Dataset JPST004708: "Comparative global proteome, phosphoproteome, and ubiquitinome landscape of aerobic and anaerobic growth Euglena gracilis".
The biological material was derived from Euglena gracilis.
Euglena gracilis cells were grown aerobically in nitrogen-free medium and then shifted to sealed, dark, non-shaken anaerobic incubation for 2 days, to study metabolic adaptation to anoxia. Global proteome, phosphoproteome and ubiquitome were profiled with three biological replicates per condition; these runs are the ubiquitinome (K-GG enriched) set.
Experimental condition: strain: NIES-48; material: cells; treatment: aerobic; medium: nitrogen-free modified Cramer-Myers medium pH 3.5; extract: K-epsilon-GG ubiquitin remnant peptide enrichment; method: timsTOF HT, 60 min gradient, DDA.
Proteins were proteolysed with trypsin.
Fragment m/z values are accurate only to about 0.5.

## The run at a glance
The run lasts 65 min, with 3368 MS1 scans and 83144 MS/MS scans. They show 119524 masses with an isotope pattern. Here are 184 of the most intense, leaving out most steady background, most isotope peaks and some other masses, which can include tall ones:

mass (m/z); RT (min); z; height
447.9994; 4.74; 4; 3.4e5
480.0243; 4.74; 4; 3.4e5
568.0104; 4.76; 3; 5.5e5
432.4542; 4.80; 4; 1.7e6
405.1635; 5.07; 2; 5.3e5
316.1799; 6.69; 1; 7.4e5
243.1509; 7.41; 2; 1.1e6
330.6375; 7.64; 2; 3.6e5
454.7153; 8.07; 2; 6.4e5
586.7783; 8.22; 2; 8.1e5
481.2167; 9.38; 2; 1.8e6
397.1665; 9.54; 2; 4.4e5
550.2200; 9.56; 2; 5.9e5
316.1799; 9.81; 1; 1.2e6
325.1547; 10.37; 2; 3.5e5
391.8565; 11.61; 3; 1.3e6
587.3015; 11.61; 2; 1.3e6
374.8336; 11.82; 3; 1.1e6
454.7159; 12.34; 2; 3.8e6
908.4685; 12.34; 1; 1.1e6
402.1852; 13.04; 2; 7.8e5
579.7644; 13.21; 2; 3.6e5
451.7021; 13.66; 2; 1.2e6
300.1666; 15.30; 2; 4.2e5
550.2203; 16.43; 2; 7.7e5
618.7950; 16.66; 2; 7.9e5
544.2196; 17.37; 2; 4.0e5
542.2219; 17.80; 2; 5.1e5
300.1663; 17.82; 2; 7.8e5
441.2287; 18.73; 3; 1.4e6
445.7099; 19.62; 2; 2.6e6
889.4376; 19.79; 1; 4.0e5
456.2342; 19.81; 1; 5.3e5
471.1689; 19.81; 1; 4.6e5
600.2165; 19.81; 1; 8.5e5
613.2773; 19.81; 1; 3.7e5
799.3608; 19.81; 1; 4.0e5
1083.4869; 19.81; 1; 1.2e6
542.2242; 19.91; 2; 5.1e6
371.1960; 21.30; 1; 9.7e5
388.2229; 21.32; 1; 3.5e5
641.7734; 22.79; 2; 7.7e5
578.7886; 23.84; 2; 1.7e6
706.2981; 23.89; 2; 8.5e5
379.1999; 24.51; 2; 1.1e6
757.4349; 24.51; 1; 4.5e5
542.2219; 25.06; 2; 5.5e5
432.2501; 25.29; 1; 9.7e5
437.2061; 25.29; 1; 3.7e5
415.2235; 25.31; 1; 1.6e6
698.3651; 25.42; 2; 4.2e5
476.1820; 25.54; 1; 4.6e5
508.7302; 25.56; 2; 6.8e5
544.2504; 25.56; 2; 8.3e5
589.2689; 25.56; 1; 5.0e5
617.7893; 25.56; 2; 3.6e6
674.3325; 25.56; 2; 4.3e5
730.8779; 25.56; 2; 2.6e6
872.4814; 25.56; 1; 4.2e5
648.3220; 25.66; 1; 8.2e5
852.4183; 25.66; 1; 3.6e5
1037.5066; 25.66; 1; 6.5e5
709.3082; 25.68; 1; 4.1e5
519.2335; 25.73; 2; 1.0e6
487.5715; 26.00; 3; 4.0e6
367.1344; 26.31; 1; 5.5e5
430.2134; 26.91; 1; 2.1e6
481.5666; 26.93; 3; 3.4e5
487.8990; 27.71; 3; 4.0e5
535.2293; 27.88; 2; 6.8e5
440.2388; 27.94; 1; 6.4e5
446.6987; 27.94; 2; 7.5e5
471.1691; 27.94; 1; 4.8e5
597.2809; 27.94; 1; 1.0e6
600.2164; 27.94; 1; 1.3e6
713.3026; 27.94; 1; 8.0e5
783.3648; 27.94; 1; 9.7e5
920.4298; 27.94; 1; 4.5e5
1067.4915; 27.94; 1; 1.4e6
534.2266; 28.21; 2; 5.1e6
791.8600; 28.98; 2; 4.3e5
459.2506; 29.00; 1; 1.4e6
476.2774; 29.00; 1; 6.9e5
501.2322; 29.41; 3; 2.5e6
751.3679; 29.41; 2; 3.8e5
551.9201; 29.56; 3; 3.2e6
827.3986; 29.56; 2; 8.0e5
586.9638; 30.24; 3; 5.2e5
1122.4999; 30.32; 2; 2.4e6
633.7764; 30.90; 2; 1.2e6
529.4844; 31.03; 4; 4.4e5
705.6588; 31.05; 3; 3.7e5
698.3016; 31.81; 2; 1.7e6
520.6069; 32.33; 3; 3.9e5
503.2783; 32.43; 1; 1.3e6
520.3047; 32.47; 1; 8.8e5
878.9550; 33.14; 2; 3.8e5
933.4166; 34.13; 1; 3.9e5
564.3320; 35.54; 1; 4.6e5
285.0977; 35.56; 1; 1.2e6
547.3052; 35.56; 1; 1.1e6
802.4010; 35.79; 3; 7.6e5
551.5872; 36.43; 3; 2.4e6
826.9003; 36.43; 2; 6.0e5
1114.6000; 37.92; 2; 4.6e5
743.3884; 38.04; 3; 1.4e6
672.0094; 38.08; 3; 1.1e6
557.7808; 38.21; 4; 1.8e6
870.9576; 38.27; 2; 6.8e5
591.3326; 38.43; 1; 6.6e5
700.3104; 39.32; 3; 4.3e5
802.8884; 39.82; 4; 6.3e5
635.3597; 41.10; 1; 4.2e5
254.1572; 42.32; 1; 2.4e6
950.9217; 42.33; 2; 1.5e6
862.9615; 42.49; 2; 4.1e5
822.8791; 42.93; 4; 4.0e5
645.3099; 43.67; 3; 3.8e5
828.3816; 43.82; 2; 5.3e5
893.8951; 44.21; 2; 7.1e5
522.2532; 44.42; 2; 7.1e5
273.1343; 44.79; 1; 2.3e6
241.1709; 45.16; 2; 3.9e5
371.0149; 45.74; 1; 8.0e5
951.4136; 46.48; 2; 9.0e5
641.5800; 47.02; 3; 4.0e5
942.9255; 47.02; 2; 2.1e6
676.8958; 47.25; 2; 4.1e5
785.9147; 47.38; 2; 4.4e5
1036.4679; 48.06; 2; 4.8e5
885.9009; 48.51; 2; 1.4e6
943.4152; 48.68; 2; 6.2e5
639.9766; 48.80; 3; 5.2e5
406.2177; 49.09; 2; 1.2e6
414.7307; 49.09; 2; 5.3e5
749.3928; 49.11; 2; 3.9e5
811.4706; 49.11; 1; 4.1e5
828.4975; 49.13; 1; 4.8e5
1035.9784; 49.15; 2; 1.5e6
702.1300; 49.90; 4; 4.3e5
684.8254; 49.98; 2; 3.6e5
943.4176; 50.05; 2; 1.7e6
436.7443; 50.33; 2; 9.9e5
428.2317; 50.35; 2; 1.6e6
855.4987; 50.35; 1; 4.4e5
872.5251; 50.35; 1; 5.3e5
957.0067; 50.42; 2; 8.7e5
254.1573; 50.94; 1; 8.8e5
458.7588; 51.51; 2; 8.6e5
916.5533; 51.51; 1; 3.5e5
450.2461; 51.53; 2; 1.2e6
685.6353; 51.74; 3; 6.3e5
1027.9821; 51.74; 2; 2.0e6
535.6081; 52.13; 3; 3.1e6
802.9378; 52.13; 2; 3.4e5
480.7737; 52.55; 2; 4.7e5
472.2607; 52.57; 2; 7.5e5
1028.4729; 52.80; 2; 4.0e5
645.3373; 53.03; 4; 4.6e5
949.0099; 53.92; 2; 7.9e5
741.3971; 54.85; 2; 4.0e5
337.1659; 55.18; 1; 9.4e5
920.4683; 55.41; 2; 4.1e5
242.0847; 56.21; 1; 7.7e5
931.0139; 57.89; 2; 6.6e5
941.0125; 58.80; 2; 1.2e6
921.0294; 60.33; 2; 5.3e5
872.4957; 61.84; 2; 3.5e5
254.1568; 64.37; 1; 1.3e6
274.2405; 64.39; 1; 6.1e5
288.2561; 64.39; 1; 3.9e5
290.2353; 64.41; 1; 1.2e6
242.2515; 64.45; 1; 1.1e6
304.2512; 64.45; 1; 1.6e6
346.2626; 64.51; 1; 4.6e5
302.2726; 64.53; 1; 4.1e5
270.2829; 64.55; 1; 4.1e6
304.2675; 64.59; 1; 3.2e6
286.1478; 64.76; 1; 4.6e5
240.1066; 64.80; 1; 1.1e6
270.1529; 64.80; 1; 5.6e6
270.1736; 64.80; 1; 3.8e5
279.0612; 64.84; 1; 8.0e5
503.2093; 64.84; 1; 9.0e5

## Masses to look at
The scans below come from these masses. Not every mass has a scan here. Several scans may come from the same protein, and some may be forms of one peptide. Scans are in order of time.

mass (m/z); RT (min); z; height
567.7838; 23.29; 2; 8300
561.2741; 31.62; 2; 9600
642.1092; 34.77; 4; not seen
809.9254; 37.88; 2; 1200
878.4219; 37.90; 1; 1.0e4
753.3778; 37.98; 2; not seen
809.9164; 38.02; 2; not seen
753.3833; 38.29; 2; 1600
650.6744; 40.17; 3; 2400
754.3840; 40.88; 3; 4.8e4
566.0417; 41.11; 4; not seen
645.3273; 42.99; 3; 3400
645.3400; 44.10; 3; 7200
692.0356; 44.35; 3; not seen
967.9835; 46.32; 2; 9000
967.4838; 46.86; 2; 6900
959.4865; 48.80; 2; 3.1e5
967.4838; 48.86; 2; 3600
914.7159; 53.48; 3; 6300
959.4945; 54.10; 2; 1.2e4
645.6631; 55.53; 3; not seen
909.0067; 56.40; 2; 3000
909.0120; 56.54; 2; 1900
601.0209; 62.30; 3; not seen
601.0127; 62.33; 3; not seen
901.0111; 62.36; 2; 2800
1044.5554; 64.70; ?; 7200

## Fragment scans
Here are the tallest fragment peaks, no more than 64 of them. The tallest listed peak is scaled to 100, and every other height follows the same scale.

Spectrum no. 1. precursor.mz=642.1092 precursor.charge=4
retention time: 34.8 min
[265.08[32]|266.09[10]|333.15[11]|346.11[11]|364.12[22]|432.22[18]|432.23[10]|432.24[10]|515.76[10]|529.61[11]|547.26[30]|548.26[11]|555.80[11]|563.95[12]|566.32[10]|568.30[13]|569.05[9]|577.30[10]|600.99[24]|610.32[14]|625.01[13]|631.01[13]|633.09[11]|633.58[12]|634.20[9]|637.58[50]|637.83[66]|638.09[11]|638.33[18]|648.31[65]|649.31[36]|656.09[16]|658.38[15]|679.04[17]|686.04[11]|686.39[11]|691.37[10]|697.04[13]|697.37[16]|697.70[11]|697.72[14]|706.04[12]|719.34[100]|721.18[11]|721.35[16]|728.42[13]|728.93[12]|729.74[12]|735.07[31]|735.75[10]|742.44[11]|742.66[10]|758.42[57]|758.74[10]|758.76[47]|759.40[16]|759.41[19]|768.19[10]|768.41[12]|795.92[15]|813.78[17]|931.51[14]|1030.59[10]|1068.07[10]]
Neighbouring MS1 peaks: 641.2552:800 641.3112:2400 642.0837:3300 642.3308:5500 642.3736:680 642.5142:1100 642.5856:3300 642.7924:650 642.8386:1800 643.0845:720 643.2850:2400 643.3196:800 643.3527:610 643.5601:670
Sequence: EYALGQFKSRNIKVLVATDVASR - 99%
Source protein: RNA helicase (DDX3A, A0AA51UAP6, Euglena gracilis)
Fragment ions: 265.08 -> a2+, 333.15 -> y3+, 346.11 -> b3-H2O+, 364.12 -> b3+, 432.22 -> y4+, 515.76 -> y10++, 547.26 -> y5+, 548.26 -> y5+ 13C, 637.83 -> precursor-H2O++++, 648.31 -> y6+, 649.31 -> y6+ 13C, 719.34 -> y7+, 735.07 -> y20+++, 758.42 -> y21+++, 768.41 -> b13++, 931.51 -> y9+, 1030.59 -> y10+, 1068.07 -> b19++

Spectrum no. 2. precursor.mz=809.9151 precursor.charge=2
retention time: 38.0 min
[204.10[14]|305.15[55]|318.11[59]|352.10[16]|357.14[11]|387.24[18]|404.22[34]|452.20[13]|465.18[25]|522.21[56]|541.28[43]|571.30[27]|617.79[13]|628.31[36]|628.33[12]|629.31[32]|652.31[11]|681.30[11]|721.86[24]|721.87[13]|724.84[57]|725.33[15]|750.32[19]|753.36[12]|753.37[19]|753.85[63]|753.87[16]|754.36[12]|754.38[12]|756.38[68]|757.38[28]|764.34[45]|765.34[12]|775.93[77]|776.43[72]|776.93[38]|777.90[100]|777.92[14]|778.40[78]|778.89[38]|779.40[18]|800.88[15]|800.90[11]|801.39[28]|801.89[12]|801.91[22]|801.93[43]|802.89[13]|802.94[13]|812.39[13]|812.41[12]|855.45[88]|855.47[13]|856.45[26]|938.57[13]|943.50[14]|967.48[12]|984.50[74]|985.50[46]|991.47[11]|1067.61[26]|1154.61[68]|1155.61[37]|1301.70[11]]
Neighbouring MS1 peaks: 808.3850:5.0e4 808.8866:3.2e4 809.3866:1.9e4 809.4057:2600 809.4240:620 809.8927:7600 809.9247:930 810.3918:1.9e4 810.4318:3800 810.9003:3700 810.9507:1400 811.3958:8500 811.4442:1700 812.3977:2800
Sequence: IGM(ox)FGLEVQSHVTGK - 99%
Source protein: Chloroplast light-harvesting complex I protein Lhca1 (A4QPI5, Euglena gracilis)
Fragment ions: 204.10 -> y2+, 305.15 -> y3+, 318.11 -> b3+, 387.24 -> y4-NH3+, 404.22 -> y4+, 465.18 -> b4+, 522.21 -> b5+, 541.28 -> y5+, 628.31 -> y6+, 724.84 -> y13++, 753.85 -> y14++, 756.38 -> y7+, 757.38 -> y7+ 13C, 764.34 -> b7+, 765.34 -> b7+ 13C, 800.88 -> precursor-H2O++, 855.45 -> y8+, 967.48 -> y9-NH3+, 984.50 -> y9+, 985.50 -> y9+ 13C, 991.47 -> b9+, 1154.61 -> y11+, 1155.61 -> y11+ 13C, 1301.70 -> y12+

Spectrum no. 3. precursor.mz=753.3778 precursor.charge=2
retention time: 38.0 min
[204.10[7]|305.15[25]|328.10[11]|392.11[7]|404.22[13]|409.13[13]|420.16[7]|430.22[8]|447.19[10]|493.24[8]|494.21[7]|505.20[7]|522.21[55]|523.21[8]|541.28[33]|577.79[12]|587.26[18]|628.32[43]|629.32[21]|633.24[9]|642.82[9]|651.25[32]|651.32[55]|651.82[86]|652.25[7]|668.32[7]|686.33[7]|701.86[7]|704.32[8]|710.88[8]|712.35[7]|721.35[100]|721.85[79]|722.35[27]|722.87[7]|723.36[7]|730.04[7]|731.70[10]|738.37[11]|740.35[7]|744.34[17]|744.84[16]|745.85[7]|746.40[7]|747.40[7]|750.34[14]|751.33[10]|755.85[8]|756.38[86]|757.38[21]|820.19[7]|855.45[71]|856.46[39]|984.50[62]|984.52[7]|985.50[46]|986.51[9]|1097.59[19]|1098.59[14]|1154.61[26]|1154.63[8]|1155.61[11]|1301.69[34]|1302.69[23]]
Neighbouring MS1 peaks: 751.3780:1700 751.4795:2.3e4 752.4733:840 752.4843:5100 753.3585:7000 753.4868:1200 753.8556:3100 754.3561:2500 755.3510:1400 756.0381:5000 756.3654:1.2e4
Compared with scan 2, the neutral mass is about 113.07 Da lighter. The peaks in common include that scan's y4+, y5+, y6+, y7+, y8+, y9+, y11+ and y12+. Moved by the same mass: that scan's b5+ to 409.13 (b4+ here), b7+ to 651.25 (b6+ here).
Sequence: GM(ox)FGLEVQSHVTGK - 99%
Source protein: Chloroplast light-harvesting complex I protein Lhca1 (A4QPI5, Euglena gracilis)
Fragment ions: 204.10 -> y2+, 305.15 -> y3+, 392.11 -> b4-NH3+, 404.22 -> y4+, 409.13 -> b4+, 493.24 -> y9++, 505.20 -> b5-NH3+, 522.21 -> b5+, 541.28 -> y5+, 577.79 -> y11++, 628.32 -> y6+, 629.32 -> y6+ 13C, 633.24 -> b6-H2O+, 651.25 -> b6+, 651.82 -> y12++ or b12++, 738.37 -> y7-H2O+, 744.34 -> precursor-H2O++, 750.34 -> b7+, 756.38 -> y7+, 757.38 -> y7+ 13C, 855.45 -> y8+, 856.46 -> y8+ 13C, 984.50 -> y9+, 1097.59 -> y10+, 1098.59 -> y10+ 13C, 1154.61 -> y11+, 1301.69 -> y12+

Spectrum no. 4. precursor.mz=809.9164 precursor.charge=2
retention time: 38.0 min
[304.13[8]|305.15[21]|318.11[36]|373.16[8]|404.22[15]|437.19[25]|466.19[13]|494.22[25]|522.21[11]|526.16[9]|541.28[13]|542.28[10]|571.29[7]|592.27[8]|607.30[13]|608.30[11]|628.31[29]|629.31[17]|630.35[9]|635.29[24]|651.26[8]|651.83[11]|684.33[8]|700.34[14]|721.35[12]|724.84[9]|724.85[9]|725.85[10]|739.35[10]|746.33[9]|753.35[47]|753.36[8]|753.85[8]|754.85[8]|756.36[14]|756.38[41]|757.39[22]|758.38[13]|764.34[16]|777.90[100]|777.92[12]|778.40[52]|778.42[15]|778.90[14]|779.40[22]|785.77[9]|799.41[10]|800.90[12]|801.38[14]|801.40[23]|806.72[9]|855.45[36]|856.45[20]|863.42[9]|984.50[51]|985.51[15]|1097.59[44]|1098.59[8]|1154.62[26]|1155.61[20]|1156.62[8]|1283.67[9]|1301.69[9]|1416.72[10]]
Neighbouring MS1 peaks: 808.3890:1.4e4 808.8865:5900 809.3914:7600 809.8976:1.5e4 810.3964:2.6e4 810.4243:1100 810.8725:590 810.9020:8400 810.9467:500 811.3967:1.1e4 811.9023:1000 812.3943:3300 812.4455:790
The same precursor as scan 2 and at about the same time. The peaks in common include that scan's y5+, y6+, y7+, y8+, y9+, y11+, y12+ and y13++.
Sequence: IGM(ox)FGLEVQSHVTGK - 99%
Source protein: Chloroplast light-harvesting complex I protein Lhca1 (A4QPI5, Euglena gracilis)
Fragment ions: 305.15 -> y3+, 318.11 -> b3+, 404.22 -> y4+, 437.19 -> a4+, 494.22 -> a5+, 522.21 -> b5+, 541.28 -> y5+, 607.30 -> a6+, 628.31 -> y6+, 635.29 -> b6+, 651.26 -> y12++, 724.85 -> y13++, 739.35 -> y7-NH3+, 746.33 -> b7-H2O+, 753.35 -> y14++, 756.38 -> y7+, 757.39 -> y7+ 13C, 764.34 -> b7+, 800.90 -> precursor-H2O++, 855.45 -> y8+, 856.45 -> y8+ 13C, 863.42 -> b8+, 984.50 -> y9+, 985.51 -> y9+ 13C, 1097.59 -> y10+, 1098.59 -> y10+ 13C, 1154.62 -> y11+, 1155.61 -> y11+ 13C, 1283.67 -> y12-H2O+, 1301.69 -> y12+

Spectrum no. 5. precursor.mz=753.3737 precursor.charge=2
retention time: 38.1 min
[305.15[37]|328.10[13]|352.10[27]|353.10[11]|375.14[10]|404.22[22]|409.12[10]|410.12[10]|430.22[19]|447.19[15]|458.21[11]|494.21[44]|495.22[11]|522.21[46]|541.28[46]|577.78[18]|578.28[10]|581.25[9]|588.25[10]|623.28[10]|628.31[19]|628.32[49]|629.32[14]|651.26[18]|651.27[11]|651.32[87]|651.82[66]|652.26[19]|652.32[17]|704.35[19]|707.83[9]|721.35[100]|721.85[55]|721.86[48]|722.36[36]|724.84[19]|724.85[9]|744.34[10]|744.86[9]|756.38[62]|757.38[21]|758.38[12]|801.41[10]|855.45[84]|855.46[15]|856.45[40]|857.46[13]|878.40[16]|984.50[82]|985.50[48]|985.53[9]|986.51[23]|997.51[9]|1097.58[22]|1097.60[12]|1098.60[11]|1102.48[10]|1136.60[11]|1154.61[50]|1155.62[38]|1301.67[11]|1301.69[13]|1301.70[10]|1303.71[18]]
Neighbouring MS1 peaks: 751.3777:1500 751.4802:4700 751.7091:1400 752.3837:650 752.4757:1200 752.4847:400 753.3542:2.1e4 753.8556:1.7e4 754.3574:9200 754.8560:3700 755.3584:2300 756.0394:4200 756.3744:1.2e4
Same precursor as scan 3 and at about the same time. Recurring here: that scan's y6+, y7+, y8+, y9+, y10+, y11+, y11++ and y12+.
Sequence: GM(ox)FGLEVQSHVTGK - 99%
Source protein: Chloroplast light-harvesting complex I protein Lhca1 (A4QPI5, Euglena gracilis)
Fragment ions: 305.15 -> y3+, 352.10 -> b3+, 404.22 -> y4+, 409.12 -> b4+, 494.21 -> a5+, 522.21 -> b5+, 541.28 -> y5+, 577.78 -> y11++, 623.28 -> a6+, 628.32 -> y6+, 629.32 -> y6+ 13C, 651.26 -> b6+, 651.82 -> y12++ or b12++, 724.84 -> y13++, 744.34 -> precursor-H2O++, 756.38 -> y7+, 757.38 -> y7+ 13C, 855.45 -> y8+, 878.40 -> b8+, 984.50 -> y9+, 985.50 -> y9+ 13C, 1097.58 -> y10+, 1102.48 -> b10+, 1136.60 -> y11-H2O+, 1154.61 -> y11+, 1155.62 -> y11+ 13C, 1301.69 -> y12+

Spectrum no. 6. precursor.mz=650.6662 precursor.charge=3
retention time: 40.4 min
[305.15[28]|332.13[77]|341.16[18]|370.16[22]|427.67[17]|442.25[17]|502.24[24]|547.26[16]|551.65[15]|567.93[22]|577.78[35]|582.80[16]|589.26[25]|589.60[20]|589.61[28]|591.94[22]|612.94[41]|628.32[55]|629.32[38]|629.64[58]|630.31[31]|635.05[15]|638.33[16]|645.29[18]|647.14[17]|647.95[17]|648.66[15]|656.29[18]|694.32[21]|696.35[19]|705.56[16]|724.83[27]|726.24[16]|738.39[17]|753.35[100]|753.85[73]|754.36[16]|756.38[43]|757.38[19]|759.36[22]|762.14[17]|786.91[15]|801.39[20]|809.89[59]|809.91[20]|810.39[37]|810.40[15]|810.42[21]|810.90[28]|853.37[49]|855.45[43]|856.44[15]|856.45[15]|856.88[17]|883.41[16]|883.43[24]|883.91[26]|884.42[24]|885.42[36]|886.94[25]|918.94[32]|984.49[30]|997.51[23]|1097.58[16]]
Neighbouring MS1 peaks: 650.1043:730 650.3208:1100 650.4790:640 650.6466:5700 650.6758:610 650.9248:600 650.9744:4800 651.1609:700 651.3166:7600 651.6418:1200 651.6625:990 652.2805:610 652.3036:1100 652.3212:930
Relative to scan 4, this peptide measures about 331.16 Da heavier. Recurring here: that scan's y3+, y6+, y7+, y8+, y9+, y10+, y13++ and y14++. Moved by the same mass: scan 4's b5+ to 853.37 (b8+ here).
Sequence: LAM(ox)IGM(ox)FGLEVQSHVTGK - 99%
Source protein: Chloroplast light-harvesting complex I protein Lhca1 (A4QPI5, Euglena gracilis)
Fragment ions: 305.15 -> y3+, 332.13 -> b3+, 502.24 -> b5+, 577.78 -> y11++, 612.94 -> y17+++, 628.32 -> y6+, 696.35 -> b13-H2O++, 705.56 -> b13++, 724.83 -> y13++, 738.39 -> y7-H2O+, 753.35 -> y14++, 756.38 -> y7+, 757.38 -> y7+ 13C, 809.89 -> y15++, 853.37 -> b8+, 855.45 -> y8+, 856.44 -> y8+ 13C, 883.91 -> y16++, 918.94 -> y17++, 984.49 -> y9+, 1097.58 -> y10+

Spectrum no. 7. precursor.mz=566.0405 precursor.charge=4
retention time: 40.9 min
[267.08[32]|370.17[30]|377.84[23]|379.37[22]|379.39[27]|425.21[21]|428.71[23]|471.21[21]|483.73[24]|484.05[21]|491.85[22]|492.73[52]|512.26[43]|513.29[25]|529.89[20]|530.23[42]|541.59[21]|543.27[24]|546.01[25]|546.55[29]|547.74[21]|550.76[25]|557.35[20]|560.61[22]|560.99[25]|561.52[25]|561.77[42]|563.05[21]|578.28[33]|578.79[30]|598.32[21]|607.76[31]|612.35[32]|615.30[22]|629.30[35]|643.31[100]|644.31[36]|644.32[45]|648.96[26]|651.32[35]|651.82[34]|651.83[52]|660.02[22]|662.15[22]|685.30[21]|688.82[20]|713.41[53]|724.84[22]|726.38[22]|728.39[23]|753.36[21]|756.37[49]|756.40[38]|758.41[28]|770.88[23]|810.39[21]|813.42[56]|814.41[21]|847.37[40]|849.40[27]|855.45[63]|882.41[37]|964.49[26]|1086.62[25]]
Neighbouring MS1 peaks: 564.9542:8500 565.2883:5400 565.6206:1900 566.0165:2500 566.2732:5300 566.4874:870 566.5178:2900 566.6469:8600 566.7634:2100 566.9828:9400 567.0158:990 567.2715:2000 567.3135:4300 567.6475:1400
Compared with scan 6, this peptide measures about 311.16 Da heavier. The peaks in common include scan 6's y8+, y11++, y13++ and y15++. Shifted by that mass: that scan's b3+ to 643.31 (b6+ here), b5+ to 813.42 (b8+ here).
Sequence: NGRLAMIGM(ox)FGLEVQSHVTGK - 99%
Source protein: Chloroplast light-harvesting complex I protein Lhca1 (A4QPI5, Euglena gracilis)
Fragment ions: 492.73 -> y9++, 512.26 -> b5+, 561.77 -> precursor-H2O++++, 578.28 -> y11++, 607.76 -> y17+++, 615.30 -> a6+, 643.31 -> b6+, 644.31 -> b6+ 13C, 651.83 -> y12++, 724.84 -> y13++, 728.39 -> a7+, 753.36 -> y14++ or b14++, 756.37 -> y7+ or b7+, 810.39 -> y15++, 813.42 -> b8+, 814.41 -> b8+ 13C, 855.45 -> y8+

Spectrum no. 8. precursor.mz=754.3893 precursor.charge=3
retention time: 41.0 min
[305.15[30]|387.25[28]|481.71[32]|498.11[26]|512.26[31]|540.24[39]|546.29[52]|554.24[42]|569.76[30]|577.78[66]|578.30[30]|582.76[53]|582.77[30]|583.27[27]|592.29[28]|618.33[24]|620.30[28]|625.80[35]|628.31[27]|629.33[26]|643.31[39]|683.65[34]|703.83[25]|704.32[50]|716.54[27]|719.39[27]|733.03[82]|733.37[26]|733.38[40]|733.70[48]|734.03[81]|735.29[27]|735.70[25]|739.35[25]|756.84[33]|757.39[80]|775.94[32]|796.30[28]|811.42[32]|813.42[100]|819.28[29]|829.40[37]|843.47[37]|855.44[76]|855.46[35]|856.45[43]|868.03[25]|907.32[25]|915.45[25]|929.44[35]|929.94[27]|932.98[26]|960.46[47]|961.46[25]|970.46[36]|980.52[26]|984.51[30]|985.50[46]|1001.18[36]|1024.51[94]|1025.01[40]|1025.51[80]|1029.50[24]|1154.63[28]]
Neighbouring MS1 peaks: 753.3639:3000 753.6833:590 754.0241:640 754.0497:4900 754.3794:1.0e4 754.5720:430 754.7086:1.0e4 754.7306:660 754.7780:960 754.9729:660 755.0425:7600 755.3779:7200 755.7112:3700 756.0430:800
Same neutral mass as scan 7, at another charge and at about the same time. The peaks in common include that scan's b5+, b6+, b8+, y8+ and y11++.
Sequence: NGRLAMIGM(ox)FGLEVQSHVTGK - 60% or NGRLAM(ox)IGMFGLEVQSHVTGK - 40%
Source protein: Chloroplast light-harvesting complex I protein Lhca1 (A4QPI5, Euglena gracilis)
Fragment ions for the leading candidate: 305.15 -> y3+, 387.25 -> y4-NH3+, 512.26 -> b5+, 554.24 -> b10++, 577.78 -> y11++, 582.76 -> b11++, 620.30 -> b17+++, 628.31 -> y6+, 643.31 -> b6+, 704.32 -> b13++, 739.35 -> b7-NH3+ or y7-NH3+, 796.30 -> b8-NH3+, 813.42 -> b8+, 855.44 -> y8+, 929.44 -> b17++, 960.46 -> b9+, 961.46 -> b9+ 13C, 984.51 -> y9+, 1029.50 -> b19++, 1154.63 -> y11+

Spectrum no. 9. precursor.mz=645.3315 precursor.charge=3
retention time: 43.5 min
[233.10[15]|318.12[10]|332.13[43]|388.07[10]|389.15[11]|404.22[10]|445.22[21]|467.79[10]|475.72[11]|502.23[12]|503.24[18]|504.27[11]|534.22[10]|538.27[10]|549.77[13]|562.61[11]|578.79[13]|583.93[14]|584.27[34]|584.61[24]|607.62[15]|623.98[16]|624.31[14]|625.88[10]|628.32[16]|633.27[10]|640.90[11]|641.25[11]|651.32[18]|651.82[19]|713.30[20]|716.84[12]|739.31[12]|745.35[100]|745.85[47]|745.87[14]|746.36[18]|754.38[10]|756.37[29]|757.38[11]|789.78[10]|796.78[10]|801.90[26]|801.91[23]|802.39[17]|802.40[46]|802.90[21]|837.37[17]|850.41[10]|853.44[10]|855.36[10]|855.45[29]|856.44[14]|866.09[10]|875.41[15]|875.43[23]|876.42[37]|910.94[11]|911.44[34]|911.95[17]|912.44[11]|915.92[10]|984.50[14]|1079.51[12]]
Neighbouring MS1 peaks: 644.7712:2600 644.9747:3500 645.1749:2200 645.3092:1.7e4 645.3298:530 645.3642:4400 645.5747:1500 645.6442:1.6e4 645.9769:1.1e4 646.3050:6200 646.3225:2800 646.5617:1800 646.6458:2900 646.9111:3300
Against scan 6, the neutral mass is about 16.00 Da lighter. Recurring here: scan 6's b3+, b5+, y6+, y7+, y8+ and y9+. Moved by the same mass, divided by the ion's charge: scan 6's b8+ to 837.37, y13++ to 716.84, y14++ to 745.35, y16++ to 875.43.
Sequence: LAM(ox)IGMFGLEVQSHVTGK - 99%
Source protein: Chloroplast light-harvesting complex I protein Lhca1 (A4QPI5, Euglena gracilis)
Fragment ions: 332.13 -> b3+, 404.22 -> y4+, 445.22 -> b4+, 475.72 -> b9++, 502.23 -> b5+, 549.77 -> y10++, 584.27 -> y16+++, 628.32 -> y6+, 633.27 -> b6+, 651.82 -> y12++, 716.84 -> y13++, 739.31 -> y7-NH3+, 745.35 -> y14++, 756.37 -> y7+, 757.38 -> y7+ 13C, 802.40 -> y15++, 837.37 -> b8+, 855.45 -> y8+, 856.44 -> y8+ 13C, 866.09 -> b16++, 875.43 -> y16++, 911.44 -> y17++, 984.50 -> y9+, 1079.51 -> b10+

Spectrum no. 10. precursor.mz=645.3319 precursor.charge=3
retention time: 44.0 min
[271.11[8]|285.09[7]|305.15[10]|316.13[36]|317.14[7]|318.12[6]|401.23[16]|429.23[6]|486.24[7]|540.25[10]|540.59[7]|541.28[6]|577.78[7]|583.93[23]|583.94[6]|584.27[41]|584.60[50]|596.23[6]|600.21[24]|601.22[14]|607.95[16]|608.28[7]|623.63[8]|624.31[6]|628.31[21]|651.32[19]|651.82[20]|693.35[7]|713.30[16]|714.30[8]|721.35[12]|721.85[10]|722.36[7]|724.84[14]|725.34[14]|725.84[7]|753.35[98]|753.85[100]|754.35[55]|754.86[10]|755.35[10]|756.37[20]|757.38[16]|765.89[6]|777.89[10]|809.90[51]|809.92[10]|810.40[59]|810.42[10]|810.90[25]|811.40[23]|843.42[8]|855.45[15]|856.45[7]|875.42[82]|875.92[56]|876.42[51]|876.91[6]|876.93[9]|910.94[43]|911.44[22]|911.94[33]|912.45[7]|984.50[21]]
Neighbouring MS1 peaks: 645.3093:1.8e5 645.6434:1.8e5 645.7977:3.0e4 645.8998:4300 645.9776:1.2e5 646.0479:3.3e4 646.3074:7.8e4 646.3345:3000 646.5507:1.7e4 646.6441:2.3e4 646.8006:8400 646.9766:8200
Same precursor as scan 9. A modification may sit on another residue here, which would move the fragments between the two sites. Recurring here: that scan's y6+, y7+, y8+, y9+, y12++, y16++, y16+++ and y17++.
Sequence: LAMIGM(ox)FGLEVQSHVTGK - 99%
Source protein: Chloroplast light-harvesting complex I protein Lhca1 (A4QPI5, Euglena gracilis)
Fragment ions: 271.11 -> y5++, 305.15 -> y3+, 316.13 -> b3+, 401.23 -> a4+, 429.23 -> b4+, 486.24 -> b5+, 577.78 -> y11++, 584.27 -> y16+++, 607.95 -> y17+++, 628.31 -> y6+, 651.82 -> y12++, 725.34 -> y13++, 753.85 -> y14++, 756.37 -> y7+, 765.89 -> b14++, 810.40 -> y15++, 855.45 -> y8+, 856.45 -> y8+ 13C, 875.42 -> y16++, 910.94 -> y17++, 984.50 -> y9+

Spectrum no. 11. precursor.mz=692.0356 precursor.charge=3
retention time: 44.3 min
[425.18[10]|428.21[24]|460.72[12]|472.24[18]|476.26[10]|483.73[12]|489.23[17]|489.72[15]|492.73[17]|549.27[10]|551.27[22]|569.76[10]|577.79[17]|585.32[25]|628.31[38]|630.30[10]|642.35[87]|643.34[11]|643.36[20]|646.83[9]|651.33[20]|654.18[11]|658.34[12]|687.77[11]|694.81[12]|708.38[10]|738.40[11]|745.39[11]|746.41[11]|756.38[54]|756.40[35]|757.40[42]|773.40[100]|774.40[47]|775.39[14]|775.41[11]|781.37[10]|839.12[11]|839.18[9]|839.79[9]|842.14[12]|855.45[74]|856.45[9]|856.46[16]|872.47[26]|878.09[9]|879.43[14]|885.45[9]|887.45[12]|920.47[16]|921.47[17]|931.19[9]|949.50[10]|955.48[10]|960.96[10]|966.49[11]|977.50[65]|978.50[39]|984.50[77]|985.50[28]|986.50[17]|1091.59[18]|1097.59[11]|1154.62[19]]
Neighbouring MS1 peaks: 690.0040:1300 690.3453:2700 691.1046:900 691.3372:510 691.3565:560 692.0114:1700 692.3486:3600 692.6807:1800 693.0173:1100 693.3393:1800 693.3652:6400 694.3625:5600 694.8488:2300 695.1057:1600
Against scan 6, the neutral mass is about 124.11 Da heavier. The peaks in common include that scan's y6+, y7+, y8+, y9+, y10+ and y11++. Moved by the same mass: scan 6's b8+ to 977.50 (b9+ here).
Sequence: RLAMIGMFGLEVQSHVTGK - 99%
Source protein: Chloroplast light-harvesting complex I protein Lhca1 (A4QPI5, Euglena gracilis)
Fragment ions: 460.72 -> b8++, 472.24 -> b4+, 489.23 -> b9++, 492.73 -> y9++, 549.27 -> y10++, 577.79 -> y11++, 585.32 -> b5+, 628.31 -> y6+, 642.35 -> b6+, 643.34 -> b6+ 13C, 738.40 -> y7-H2O+, 745.39 -> y14++ or a7+, 756.38 -> y7+, 773.40 -> b7+, 774.40 -> b7+ 13C, 855.45 -> y8+, 856.45 -> y8+ 13C, 885.45 -> b16++, 920.47 -> b8+, 977.50 -> b9+, 978.50 -> b9+ 13C, 984.50 -> y9+, 985.50 -> y9+ 13C, 1097.59 -> y10+, 1154.62 -> y11+

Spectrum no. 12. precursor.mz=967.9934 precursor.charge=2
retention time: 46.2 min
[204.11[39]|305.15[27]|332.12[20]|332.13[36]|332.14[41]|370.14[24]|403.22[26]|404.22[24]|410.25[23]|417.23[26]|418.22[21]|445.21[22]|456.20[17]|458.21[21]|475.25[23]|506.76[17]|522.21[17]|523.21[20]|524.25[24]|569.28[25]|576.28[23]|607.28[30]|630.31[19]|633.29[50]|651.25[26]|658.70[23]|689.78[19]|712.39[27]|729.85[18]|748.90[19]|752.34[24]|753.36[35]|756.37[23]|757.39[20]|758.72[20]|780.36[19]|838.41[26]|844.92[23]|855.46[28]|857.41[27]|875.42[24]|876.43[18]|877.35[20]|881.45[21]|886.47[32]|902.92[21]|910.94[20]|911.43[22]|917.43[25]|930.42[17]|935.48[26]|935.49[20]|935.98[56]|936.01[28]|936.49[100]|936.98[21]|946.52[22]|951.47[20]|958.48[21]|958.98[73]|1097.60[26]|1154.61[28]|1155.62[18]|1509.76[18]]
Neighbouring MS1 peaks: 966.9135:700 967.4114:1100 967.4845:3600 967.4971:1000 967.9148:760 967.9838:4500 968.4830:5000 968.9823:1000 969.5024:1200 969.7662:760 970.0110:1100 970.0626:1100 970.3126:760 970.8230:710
Sequence: LAM(ox)IGMFGLEVQSHVTGK picked at isotope +1 - 90%
Source protein: Chloroplast light-harvesting complex I protein Lhca1 (A4QPI5, Euglena gracilis)
Fragment ions: 204.11 -> y2+, 305.15 -> y3+, 332.14 -> b3+, 404.22 -> y4+, 417.23 -> a4+, 445.21 -> b4+, 524.25 -> y5-NH3+, 633.29 -> b6+, 651.25 -> y12++, 752.34 -> a7+, 756.37 -> y7+, 780.36 -> b7+, 838.41 -> y8-NH3+, 855.46 -> y8+, 875.42 -> y16++, 910.94 -> y17++, 958.48 -> precursor-H2O++, 1097.60 -> y10+, 1154.61 -> y11+, 1155.62 -> y11+ 13C

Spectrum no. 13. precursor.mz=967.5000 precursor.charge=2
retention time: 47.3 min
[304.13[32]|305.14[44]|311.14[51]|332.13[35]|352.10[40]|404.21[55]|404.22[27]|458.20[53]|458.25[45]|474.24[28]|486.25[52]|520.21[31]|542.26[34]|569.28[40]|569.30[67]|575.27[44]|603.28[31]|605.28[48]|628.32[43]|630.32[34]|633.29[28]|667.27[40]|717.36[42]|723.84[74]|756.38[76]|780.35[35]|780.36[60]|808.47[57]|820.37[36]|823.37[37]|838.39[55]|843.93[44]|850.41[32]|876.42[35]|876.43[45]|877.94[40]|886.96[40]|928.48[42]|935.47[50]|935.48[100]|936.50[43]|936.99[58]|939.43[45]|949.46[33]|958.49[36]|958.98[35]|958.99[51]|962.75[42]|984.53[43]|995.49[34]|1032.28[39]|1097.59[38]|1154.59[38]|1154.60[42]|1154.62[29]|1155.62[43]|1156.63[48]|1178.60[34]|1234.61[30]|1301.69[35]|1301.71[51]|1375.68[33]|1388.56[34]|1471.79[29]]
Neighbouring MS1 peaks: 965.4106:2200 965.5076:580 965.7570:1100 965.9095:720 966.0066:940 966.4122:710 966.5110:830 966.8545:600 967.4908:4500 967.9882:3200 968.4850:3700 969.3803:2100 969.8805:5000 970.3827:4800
The same neutral mass as scan 10, in a different charge state, but 3 min later. A modification may sit on another residue here, which would move the fragments between the two sites. Recurring here: that scan's y3+, y6+, y7+ and y9+.
Sequence: LAM(ox)IGMFGLEVQSHVTGK - 95%
Source protein: Chloroplast light-harvesting complex I protein Lhca1 (A4QPI5, Euglena gracilis)
Fragment ions: 304.13 -> a3+, 305.14 -> y3+, 332.13 -> b3+, 404.21 -> y4+, 474.24 -> a5+, 628.32 -> y6+, 633.29 -> b6+, 756.38 -> y7+, 780.36 -> b7+, 958.49 -> precursor-H2O++, 984.53 -> y9+, 1097.59 -> y10+, 1154.60 -> y11+, 1178.60 -> b11+, 1301.71 -> y12+, 1375.68 -> b13-H2O+, 1471.79 -> y14-H2O+

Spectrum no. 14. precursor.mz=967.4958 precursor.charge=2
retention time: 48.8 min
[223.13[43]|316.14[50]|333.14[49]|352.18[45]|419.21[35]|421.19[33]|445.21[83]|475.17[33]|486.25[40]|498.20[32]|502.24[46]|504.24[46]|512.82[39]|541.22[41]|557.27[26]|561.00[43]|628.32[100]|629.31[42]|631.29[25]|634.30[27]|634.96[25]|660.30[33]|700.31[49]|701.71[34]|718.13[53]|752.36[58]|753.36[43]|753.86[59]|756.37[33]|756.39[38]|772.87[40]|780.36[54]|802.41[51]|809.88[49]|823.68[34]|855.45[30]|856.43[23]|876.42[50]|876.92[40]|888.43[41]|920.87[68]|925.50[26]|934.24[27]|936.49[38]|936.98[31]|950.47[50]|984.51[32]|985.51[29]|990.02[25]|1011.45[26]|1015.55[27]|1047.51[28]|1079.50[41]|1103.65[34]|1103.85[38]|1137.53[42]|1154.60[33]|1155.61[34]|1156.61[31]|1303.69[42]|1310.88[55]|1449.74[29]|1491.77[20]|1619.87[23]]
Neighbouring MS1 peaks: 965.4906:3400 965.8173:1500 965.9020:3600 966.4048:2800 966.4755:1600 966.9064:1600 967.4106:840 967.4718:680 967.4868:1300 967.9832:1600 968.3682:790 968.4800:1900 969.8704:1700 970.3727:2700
The same neutral mass as scan 10, in a different charge state, but 5 min later. Recurring here: that scan's b3+, b5+, y6+, y7+, y8+, y9+ and y14++.
Sequence: LAMIGM(ox)FGLEVQSHVTGK - 98%
Source protein: Chloroplast light-harvesting complex I protein Lhca1 (A4QPI5, Euglena gracilis)
Fragment ions: 316.14 -> b3+, 486.25 -> b5+, 541.22 -> y5+, 628.32 -> y6+, 629.31 -> y6+ 13C, 752.36 -> a7+, 753.86 -> y14++, 756.39 -> y7+, 780.36 -> b7+, 809.88 -> y15++, 855.45 -> y8+, 950.47 -> b9+, 984.51 -> y9+, 1079.50 -> b10+, 1154.60 -> y11+

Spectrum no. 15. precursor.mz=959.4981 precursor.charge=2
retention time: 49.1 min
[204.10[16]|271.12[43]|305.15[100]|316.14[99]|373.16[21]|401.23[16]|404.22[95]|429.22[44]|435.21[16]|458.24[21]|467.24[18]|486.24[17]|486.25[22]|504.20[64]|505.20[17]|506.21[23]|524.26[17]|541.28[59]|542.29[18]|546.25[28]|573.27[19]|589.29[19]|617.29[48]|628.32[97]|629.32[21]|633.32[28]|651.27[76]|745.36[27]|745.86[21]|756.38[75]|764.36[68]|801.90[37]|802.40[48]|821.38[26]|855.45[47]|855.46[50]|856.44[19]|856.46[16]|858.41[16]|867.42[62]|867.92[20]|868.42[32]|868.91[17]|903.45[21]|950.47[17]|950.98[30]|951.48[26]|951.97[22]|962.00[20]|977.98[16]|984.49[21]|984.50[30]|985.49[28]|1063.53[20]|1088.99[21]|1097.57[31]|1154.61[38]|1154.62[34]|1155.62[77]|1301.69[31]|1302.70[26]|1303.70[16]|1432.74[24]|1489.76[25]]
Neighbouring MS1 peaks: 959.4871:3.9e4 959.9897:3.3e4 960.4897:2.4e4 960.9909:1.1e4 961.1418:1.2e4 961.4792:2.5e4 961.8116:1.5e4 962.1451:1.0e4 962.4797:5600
Compared with scan 9, the neutral mass is about 15.99 Da lighter. Shared peaks include that scan's y4+, y6+, y7+, y8+, y9+, y14++ and y15++. Shifted by that mass: scan 9's b3+ to 316.14, b4+ to 429.22, b5+ to 486.25, b6+ to 617.29, b8+ to 821.38.
Sequence: LAMIGMFGLEVQSHVTGK - 99%
Source protein: Chloroplast light-harvesting complex I protein Lhca1 (A4QPI5, Euglena gracilis)
Fragment ions: 204.10 -> y2+, 305.15 -> y3+, 316.14 -> b3+, 401.23 -> a4+, 404.22 -> y4+, 429.22 -> b4+, 458.24 -> a5+, 486.25 -> b5+, 524.26 -> y5-NH3+, 541.28 -> y5+, 542.29 -> y5+ 13C, 589.29 -> a6+, 617.29 -> b6+, 628.32 -> y6+, 629.32 -> y6+ 13C, 651.27 -> y12++, 745.36 -> y14++, 756.38 -> y7+, 764.36 -> b7+, 802.40 -> y15++, 821.38 -> b8+, 855.46 -> y8+, 856.44 -> y8+ 13C, 858.41 -> y16-H2O++ or b16++, 867.42 -> y16++, 903.45 -> y17++, 950.47 -> precursor-H2O++, 984.50 -> y9+, 1063.53 -> b10+, 1097.57 -> y10+, 1154.61 -> y11+, 1301.69 -> y12+, 1302.70 -> y12+ 13C, 1432.74 -> y13+, 1489.76 -> y14+

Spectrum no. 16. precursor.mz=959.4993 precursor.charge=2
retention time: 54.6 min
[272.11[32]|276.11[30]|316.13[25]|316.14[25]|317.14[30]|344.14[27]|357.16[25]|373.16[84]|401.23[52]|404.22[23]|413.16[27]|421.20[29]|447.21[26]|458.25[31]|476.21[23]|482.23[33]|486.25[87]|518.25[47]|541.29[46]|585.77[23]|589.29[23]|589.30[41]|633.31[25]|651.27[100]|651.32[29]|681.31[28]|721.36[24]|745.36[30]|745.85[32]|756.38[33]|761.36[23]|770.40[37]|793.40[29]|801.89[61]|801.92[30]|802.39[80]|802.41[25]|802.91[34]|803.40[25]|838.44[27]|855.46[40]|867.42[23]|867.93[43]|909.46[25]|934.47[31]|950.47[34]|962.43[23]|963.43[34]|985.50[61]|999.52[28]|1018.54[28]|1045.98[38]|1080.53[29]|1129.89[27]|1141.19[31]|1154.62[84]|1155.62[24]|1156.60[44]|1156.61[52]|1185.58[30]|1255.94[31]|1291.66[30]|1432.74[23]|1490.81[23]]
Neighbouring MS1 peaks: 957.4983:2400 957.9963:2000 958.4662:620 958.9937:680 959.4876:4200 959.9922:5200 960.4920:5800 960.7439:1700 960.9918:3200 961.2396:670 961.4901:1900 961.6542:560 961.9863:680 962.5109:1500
The same precursor as scan 15, but 6 min later. Recurring here: that scan's y5+, y7+, y8+, y11+, y12++, y13+, y14++ and y15++.
Sequence: LAMIGMFGLEVQSHVTGK - 99%
Source protein: Chloroplast light-harvesting complex I protein Lhca1 (A4QPI5, Euglena gracilis)
Fragment ions: 316.14 -> b3+, 401.23 -> a4+, 404.22 -> y4+, 458.25 -> a5+, 486.25 -> b5+, 541.29 -> y5+, 589.30 -> a6+, 651.27 -> y12++, 745.85 -> y14++, 756.38 -> y7+, 793.40 -> a8+, 802.39 -> y15++, 838.44 -> y8-NH3+, 855.46 -> y8+, 867.93 -> y16++, 934.47 -> b9+, 950.47 -> precursor-H2O++, 1080.53 -> y10-NH3+, 1154.62 -> y11+, 1155.62 -> y11+ 13C, 1432.74 -> y13+

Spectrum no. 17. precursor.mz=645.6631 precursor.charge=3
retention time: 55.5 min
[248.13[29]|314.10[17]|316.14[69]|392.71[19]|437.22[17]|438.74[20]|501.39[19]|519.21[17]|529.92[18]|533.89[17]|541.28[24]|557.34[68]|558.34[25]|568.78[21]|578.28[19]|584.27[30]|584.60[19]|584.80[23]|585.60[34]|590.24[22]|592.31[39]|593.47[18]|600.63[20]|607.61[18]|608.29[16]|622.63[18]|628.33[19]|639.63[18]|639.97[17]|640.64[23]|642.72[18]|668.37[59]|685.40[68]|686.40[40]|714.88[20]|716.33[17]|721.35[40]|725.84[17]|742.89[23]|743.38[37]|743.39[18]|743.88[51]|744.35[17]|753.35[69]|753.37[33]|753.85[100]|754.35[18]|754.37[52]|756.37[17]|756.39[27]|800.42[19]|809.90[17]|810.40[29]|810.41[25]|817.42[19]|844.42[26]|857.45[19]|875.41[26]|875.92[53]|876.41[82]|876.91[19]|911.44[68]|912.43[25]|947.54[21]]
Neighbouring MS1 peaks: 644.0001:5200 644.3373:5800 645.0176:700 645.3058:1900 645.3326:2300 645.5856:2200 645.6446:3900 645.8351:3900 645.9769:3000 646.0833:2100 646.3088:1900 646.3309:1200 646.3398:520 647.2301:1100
Against scan 14, this peptide measures about 0.99 Da heavier. The peaks in common include scan 14's b3+, y5+, y6+ and y14++.
Sequence: LAMIGM(ox)FGLEVQ(deam)SHVTGK - 50% or LAMIGM(ox)FGLEVQSHVTGK picked at isotope +1 - 5%
Source protein: Chloroplast light-harvesting complex I protein Lhca1 (A4QPI5, Euglena gracilis), if the peptide is right
Fragment ions for the leading candidate: 316.14 -> b3+, 541.28 -> y5+, 578.28 -> y11++, 628.33 -> y6+, 639.97 -> precursor-H2O+++, 753.85 -> y14++, 810.40 -> y15++, 876.41 -> y16++, 911.44 -> y17++

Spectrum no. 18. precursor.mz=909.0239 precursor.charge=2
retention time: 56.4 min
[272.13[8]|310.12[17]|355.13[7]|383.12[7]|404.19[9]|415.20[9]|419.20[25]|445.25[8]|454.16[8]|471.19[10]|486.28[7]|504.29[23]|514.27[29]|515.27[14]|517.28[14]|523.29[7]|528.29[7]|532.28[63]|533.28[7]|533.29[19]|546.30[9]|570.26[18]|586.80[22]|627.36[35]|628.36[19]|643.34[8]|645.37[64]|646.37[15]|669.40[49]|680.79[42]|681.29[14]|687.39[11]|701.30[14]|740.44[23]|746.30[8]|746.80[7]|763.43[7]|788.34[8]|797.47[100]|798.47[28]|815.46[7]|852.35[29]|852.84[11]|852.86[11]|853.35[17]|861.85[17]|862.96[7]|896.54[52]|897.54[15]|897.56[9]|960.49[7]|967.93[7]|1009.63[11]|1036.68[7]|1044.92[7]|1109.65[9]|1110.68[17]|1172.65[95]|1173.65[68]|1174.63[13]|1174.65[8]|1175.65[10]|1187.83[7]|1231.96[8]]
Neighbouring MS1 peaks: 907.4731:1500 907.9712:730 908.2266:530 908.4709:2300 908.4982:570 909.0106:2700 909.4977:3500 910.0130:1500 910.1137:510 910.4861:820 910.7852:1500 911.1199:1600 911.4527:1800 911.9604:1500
Sequence: TVAFLIPM(ox)IQGILTQR - 99%
Source protein: RNA helicase (DDX3A, A0AA51UAP6, Euglena gracilis)
Fragment ions: 272.13 -> b3+, 404.19 -> y3+, 419.20 -> b4+, 504.29 -> a5+, 514.27 -> b5-H2O+, 517.28 -> y4+, 532.28 -> b5+, 533.28 -> b5+ 13C, 586.80 -> y10++, 627.36 -> b6-H2O+, 628.36 -> b6-H2O+ 13C, 643.34 -> y11++, 645.37 -> b6+, 646.37 -> b6+ 13C, 669.40 -> y6-H2O+, 687.39 -> y6+, 797.47 -> y7-H2O+, 798.47 -> y7-H2O+ 13C, 815.46 -> y7+, 1172.65 -> y10+, 1173.65 -> y10+ 13C, 1187.83 -> b11+

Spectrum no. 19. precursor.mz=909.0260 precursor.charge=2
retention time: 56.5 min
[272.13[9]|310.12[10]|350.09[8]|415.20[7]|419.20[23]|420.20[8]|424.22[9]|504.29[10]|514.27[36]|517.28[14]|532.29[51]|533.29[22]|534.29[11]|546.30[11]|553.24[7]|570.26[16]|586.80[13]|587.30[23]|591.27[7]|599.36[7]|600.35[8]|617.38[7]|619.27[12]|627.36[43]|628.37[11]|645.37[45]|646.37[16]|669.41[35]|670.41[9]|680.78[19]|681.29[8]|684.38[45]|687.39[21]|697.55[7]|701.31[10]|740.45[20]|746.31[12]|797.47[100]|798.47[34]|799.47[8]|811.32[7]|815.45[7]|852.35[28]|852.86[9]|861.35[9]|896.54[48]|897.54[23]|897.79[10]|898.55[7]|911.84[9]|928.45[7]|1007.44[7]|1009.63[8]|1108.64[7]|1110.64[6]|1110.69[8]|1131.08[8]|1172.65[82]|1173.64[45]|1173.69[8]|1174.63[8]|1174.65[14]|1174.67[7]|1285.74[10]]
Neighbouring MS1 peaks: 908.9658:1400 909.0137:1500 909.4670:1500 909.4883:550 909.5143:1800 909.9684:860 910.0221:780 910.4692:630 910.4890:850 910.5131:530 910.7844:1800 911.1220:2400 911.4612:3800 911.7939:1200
The same precursor as scan 18 and at about the same time. Recurring here: scan 18's b4+, b5+, b6+, y4+, y6+, y7+, y10+ and y10++.
Sequence: TVAFLIPM(ox)IQGILTQR - 99%
Source protein: RNA helicase (DDX3A, A0AA51UAP6, Euglena gracilis)
Fragment ions: 272.13 -> b3+, 419.20 -> b4+, 420.20 -> b4+ 13C, 504.29 -> a5+, 514.27 -> b5-H2O+, 517.28 -> y4+, 532.29 -> b5+, 533.29 -> b5+ 13C, 587.30 -> y10++, 617.38 -> a6+, 627.36 -> b6-H2O+, 628.37 -> b6-H2O+ 13C, 645.37 -> b6+, 646.37 -> b6+ 13C, 669.41 -> y6-H2O+, 687.39 -> y6+, 797.47 -> y7-H2O+, 798.47 -> y7-H2O+ 13C, 815.45 -> y7+, 928.45 -> y8+, 1172.65 -> y10+, 1173.64 -> y10+ 13C, 1285.74 -> y11+

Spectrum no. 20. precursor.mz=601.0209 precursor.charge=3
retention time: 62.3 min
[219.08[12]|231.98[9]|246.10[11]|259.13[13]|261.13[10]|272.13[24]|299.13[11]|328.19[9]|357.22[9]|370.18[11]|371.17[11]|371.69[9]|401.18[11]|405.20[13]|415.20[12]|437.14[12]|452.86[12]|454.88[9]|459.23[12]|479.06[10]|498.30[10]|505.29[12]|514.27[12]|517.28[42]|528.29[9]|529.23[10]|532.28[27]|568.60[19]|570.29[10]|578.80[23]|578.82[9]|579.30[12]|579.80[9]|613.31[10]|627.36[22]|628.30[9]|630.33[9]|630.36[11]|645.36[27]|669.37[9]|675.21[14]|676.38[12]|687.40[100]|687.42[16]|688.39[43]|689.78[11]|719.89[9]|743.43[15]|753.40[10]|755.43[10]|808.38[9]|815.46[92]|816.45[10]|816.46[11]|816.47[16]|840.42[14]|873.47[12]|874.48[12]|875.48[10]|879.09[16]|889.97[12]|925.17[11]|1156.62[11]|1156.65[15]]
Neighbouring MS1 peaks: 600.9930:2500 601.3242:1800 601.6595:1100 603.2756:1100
Against scan 18, this peptide measures about 15.99 Da lighter. Recurring here: that scan's b3+, b5+, b6+, y4+, y6+ and y7+. Shifted by that mass, divided by the ion's charge: that scan's y10+ to 1156.65, y10++ to 578.80.
Sequence: TVAFLIPMIQGILTQR - 99%
Source protein: RNA helicase (DDX3A, A0AA51UAP6, Euglena gracilis)
Fragment ions: 259.13 -> y4++, 272.13 -> b3+, 401.18 -> b4-H2O+, 437.14 -> b8++, 514.27 -> b5-H2O+, 517.28 -> y4+, 532.28 -> b5+, 578.80 -> y10++, 613.31 -> y5-NH3+, 627.36 -> b6-H2O+, 628.30 -> b6-H2O+ 13C, 630.36 -> y5+, 645.36 -> b6+, 669.37 -> y6-H2O+, 687.40 -> y6+, 815.46 -> y7+, 816.45 -> y7+ 13C, 873.47 -> b8+, 1156.65 -> y10+

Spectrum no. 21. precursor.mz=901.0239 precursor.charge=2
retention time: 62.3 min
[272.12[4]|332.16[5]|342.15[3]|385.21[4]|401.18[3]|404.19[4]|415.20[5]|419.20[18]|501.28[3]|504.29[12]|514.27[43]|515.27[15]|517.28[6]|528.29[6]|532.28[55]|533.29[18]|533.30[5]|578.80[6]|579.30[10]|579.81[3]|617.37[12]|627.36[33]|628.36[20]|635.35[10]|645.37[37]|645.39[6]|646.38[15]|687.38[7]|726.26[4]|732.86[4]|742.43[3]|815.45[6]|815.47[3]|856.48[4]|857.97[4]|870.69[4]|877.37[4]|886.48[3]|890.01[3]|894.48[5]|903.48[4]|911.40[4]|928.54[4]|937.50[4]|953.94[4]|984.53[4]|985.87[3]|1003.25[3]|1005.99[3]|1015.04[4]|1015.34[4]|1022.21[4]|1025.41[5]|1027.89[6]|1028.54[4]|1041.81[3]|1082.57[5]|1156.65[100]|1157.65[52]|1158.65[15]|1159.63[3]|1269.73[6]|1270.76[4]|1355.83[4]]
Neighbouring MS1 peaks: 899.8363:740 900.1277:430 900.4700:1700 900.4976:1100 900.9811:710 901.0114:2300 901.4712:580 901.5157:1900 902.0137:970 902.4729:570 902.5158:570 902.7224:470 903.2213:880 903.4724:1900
Same neutral mass as scan 20, at another charge and at about the same time. The peaks in common include that scan's b3+, b5+, b6+, y4+, y6+, y7+ and y10+.
Sequence: TVAFLIPMIQGILTQR - 99%
Source protein: RNA helicase (DDX3A, A0AA51UAP6, Euglena gracilis)
Fragment ions: 272.12 -> b3+, 401.18 -> b4-H2O+, 404.19 -> y3+, 419.20 -> b4+, 504.29 -> a5+, 514.27 -> b5-H2O+, 515.27 -> b5-H2O+ 13C, 517.28 -> y4+, 532.28 -> b5+, 533.29 -> b5+ 13C, 579.30 -> y10++, 617.37 -> a6+, 627.36 -> b6-H2O+, 635.35 -> y11++, 645.37 -> b6+, 687.38 -> y6+, 742.43 -> b7+, 815.45 -> y7+, 928.54 -> y8+, 1156.65 -> y10+, 1157.65 -> y10+ 13C, 1269.73 -> y11+, 1270.76 -> y11+ 13C

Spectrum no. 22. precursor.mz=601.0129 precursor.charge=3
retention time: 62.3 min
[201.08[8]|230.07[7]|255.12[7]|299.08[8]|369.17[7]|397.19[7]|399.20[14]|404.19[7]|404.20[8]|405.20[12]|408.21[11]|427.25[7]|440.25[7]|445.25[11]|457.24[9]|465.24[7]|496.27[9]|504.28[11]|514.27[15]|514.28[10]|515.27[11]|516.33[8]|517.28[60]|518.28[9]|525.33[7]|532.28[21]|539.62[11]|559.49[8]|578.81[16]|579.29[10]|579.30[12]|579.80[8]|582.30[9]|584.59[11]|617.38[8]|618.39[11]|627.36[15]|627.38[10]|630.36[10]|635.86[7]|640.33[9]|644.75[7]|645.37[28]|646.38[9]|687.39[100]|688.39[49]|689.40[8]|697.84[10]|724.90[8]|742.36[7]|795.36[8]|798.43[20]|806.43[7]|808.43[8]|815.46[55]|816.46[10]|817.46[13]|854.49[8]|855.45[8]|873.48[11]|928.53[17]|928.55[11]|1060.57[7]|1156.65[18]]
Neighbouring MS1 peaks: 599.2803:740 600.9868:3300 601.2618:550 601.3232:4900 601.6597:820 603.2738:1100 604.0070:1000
The same neutral mass as scan 21, at another charge and at about the same time. Recurring here: scan 21's b7+, y3+, y4+, y6+, y7+, y8+, y10+ and y10++.
Sequence: TVAFLIPMIQGILTQR - 99%
Source protein: RNA helicase (DDX3A, A0AA51UAP6, Euglena gracilis)
Fragment ions: 201.08 -> b2+, 404.20 -> y3+, 408.21 -> y7++, 465.24 -> y8++, 504.28 -> a5+, 514.27 -> b5-H2O+, 517.28 -> y4+, 518.28 -> y4+ 13C, 532.28 -> b5+, 578.81 -> y10++, 617.38 -> a6+, 627.36 -> b6-H2O+, 630.36 -> y5+, 635.86 -> y11++, 645.37 -> b6+, 646.38 -> b6+ 13C, 687.39 -> y6+, 688.39 -> y6+ 13C, 742.36 -> b7+, 798.43 -> y7-NH3+, 815.46 -> y7+, 816.46 -> y7+ 13C, 855.45 -> b8-H2O+, 873.48 -> b8+, 928.53 -> y8+, 1156.65 -> y10+

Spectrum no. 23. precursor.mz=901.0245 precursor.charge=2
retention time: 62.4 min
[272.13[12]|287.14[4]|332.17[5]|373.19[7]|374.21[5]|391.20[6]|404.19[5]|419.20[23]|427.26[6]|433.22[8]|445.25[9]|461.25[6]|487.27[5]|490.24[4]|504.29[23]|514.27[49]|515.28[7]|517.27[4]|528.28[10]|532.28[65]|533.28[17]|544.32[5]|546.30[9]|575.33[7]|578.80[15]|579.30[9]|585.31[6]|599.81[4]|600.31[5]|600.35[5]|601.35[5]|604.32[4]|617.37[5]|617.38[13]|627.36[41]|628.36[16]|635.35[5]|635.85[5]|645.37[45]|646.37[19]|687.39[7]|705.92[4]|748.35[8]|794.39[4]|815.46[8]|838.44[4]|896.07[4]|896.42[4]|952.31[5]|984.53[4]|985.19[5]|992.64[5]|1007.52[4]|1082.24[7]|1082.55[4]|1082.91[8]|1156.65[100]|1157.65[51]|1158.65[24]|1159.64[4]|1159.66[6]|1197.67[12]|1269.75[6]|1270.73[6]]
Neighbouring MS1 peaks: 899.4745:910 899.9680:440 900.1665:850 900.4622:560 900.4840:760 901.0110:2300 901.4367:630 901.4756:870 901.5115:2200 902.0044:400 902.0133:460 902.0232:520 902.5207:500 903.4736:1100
The same precursor as scan 21 and at about the same time. The peaks in common include that scan's b6+, y3+, y4+, y6+, y7+, y10+, y11+ and y11++.
Sequence: TVAFLIPMIQGILTQR - 99%
Source protein: RNA helicase (DDX3A, A0AA51UAP6, Euglena gracilis)
Fragment ions: 272.13 -> b3+, 391.20 -> a4+, 404.19 -> y3+, 419.20 -> b4+, 504.29 -> a5+, 514.27 -> b5-H2O+, 517.27 -> y4+, 532.28 -> b5+, 533.28 -> b5+ 13C, 578.80 -> y10++, 617.38 -> a6+, 627.36 -> b6-H2O+, 628.36 -> b6-H2O+ 13C, 635.35 -> y11++, 645.37 -> b6+, 646.37 -> b6+ 13C, 687.39 -> y6+, 815.46 -> y7+, 1156.65 -> y10+, 1157.65 -> y10+ 13C, 1269.75 -> y11+

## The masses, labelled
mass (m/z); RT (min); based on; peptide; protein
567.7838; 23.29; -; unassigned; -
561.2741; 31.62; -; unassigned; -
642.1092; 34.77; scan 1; EYALGQFKSRNIKVLVATDVASR; DDX3A
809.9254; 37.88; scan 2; IGM(ox)FGLEVQSHVTGK; Chloroplast light-harvesting complex I protein Lhca1 (A4QPI5)
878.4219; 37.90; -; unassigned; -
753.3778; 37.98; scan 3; GM(ox)FGLEVQSHVTGK; Chloroplast light-harvesting complex I protein Lhca1 (A4QPI5)
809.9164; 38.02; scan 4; IGM(ox)FGLEVQSHVTGK; Chloroplast light-harvesting complex I protein Lhca1 (A4QPI5)
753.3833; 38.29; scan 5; GM(ox)FGLEVQSHVTGK; Chloroplast light-harvesting complex I protein Lhca1 (A4QPI5)
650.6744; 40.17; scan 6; LAM(ox)IGM(ox)FGLEVQSHVTGK; Chloroplast light-harvesting complex I protein Lhca1 (A4QPI5)
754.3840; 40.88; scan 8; NGRLAMIGM(ox)FGLEVQSHVTGK (site uncertain); Chloroplast light-harvesting complex I protein Lhca1 (A4QPI5)
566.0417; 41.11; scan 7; NGRLAMIGM(ox)FGLEVQSHVTGK; Chloroplast light-harvesting complex I protein Lhca1 (A4QPI5)
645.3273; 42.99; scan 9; LAM(ox)IGMFGLEVQSHVTGK; Chloroplast light-harvesting complex I protein Lhca1 (A4QPI5)
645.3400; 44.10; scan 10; LAMIGM(ox)FGLEVQSHVTGK; Chloroplast light-harvesting complex I protein Lhca1 (A4QPI5)
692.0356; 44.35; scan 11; RLAMIGMFGLEVQSHVTGK; Chloroplast light-harvesting complex I protein Lhca1 (A4QPI5)
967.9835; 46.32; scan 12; LAM(ox)IGMFGLEVQSHVTGK picked at isotope +1; Chloroplast light-harvesting complex I protein Lhca1 (A4QPI5)
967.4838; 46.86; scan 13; LAM(ox)IGMFGLEVQSHVTGK; Chloroplast light-harvesting complex I protein Lhca1 (A4QPI5)
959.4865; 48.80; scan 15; LAMIGMFGLEVQSHVTGK; Chloroplast light-harvesting complex I protein Lhca1 (A4QPI5)
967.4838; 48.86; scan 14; LAMIGM(ox)FGLEVQSHVTGK; Chloroplast light-harvesting complex I protein Lhca1 (A4QPI5)
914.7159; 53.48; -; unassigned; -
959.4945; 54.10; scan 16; LAMIGMFGLEVQSHVTGK; Chloroplast light-harvesting complex I protein Lhca1 (A4QPI5)
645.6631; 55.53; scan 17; LAMIGM(ox)FGLEVQ(deam)SHVTGK (uncertain); Chloroplast light-harvesting complex I protein Lhca1 (A4QPI5), if the peptide is right
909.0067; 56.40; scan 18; TVAFLIPM(ox)IQGILTQR; DDX3A
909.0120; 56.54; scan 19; TVAFLIPM(ox)IQGILTQR; DDX3A
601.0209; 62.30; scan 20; TVAFLIPMIQGILTQR; DDX3A
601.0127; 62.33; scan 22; TVAFLIPMIQGILTQR; DDX3A
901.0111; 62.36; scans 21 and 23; TVAFLIPMIQGILTQR; DDX3A
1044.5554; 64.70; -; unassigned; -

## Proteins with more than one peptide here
- Scans 1, 18, 19, 20, 21, 22 and 23: 2 peptides of RNA helicase (DDX3A, A0AA51UAP6, Euglena gracilis). These scans cover residues 137-152 and 381-403 of its 567 residues.
- Scans 2, 3, 4, 5, 6, 7, 8, 9, 10, 11, 12, 13, 14, 15 and 16: 5 peptides of Chloroplast light-harvesting complex I protein Lhca1 (A4QPI5, Euglena gracilis). These scans cover residues 849-869 of its 1081 residues. Scan 17 may belong here too.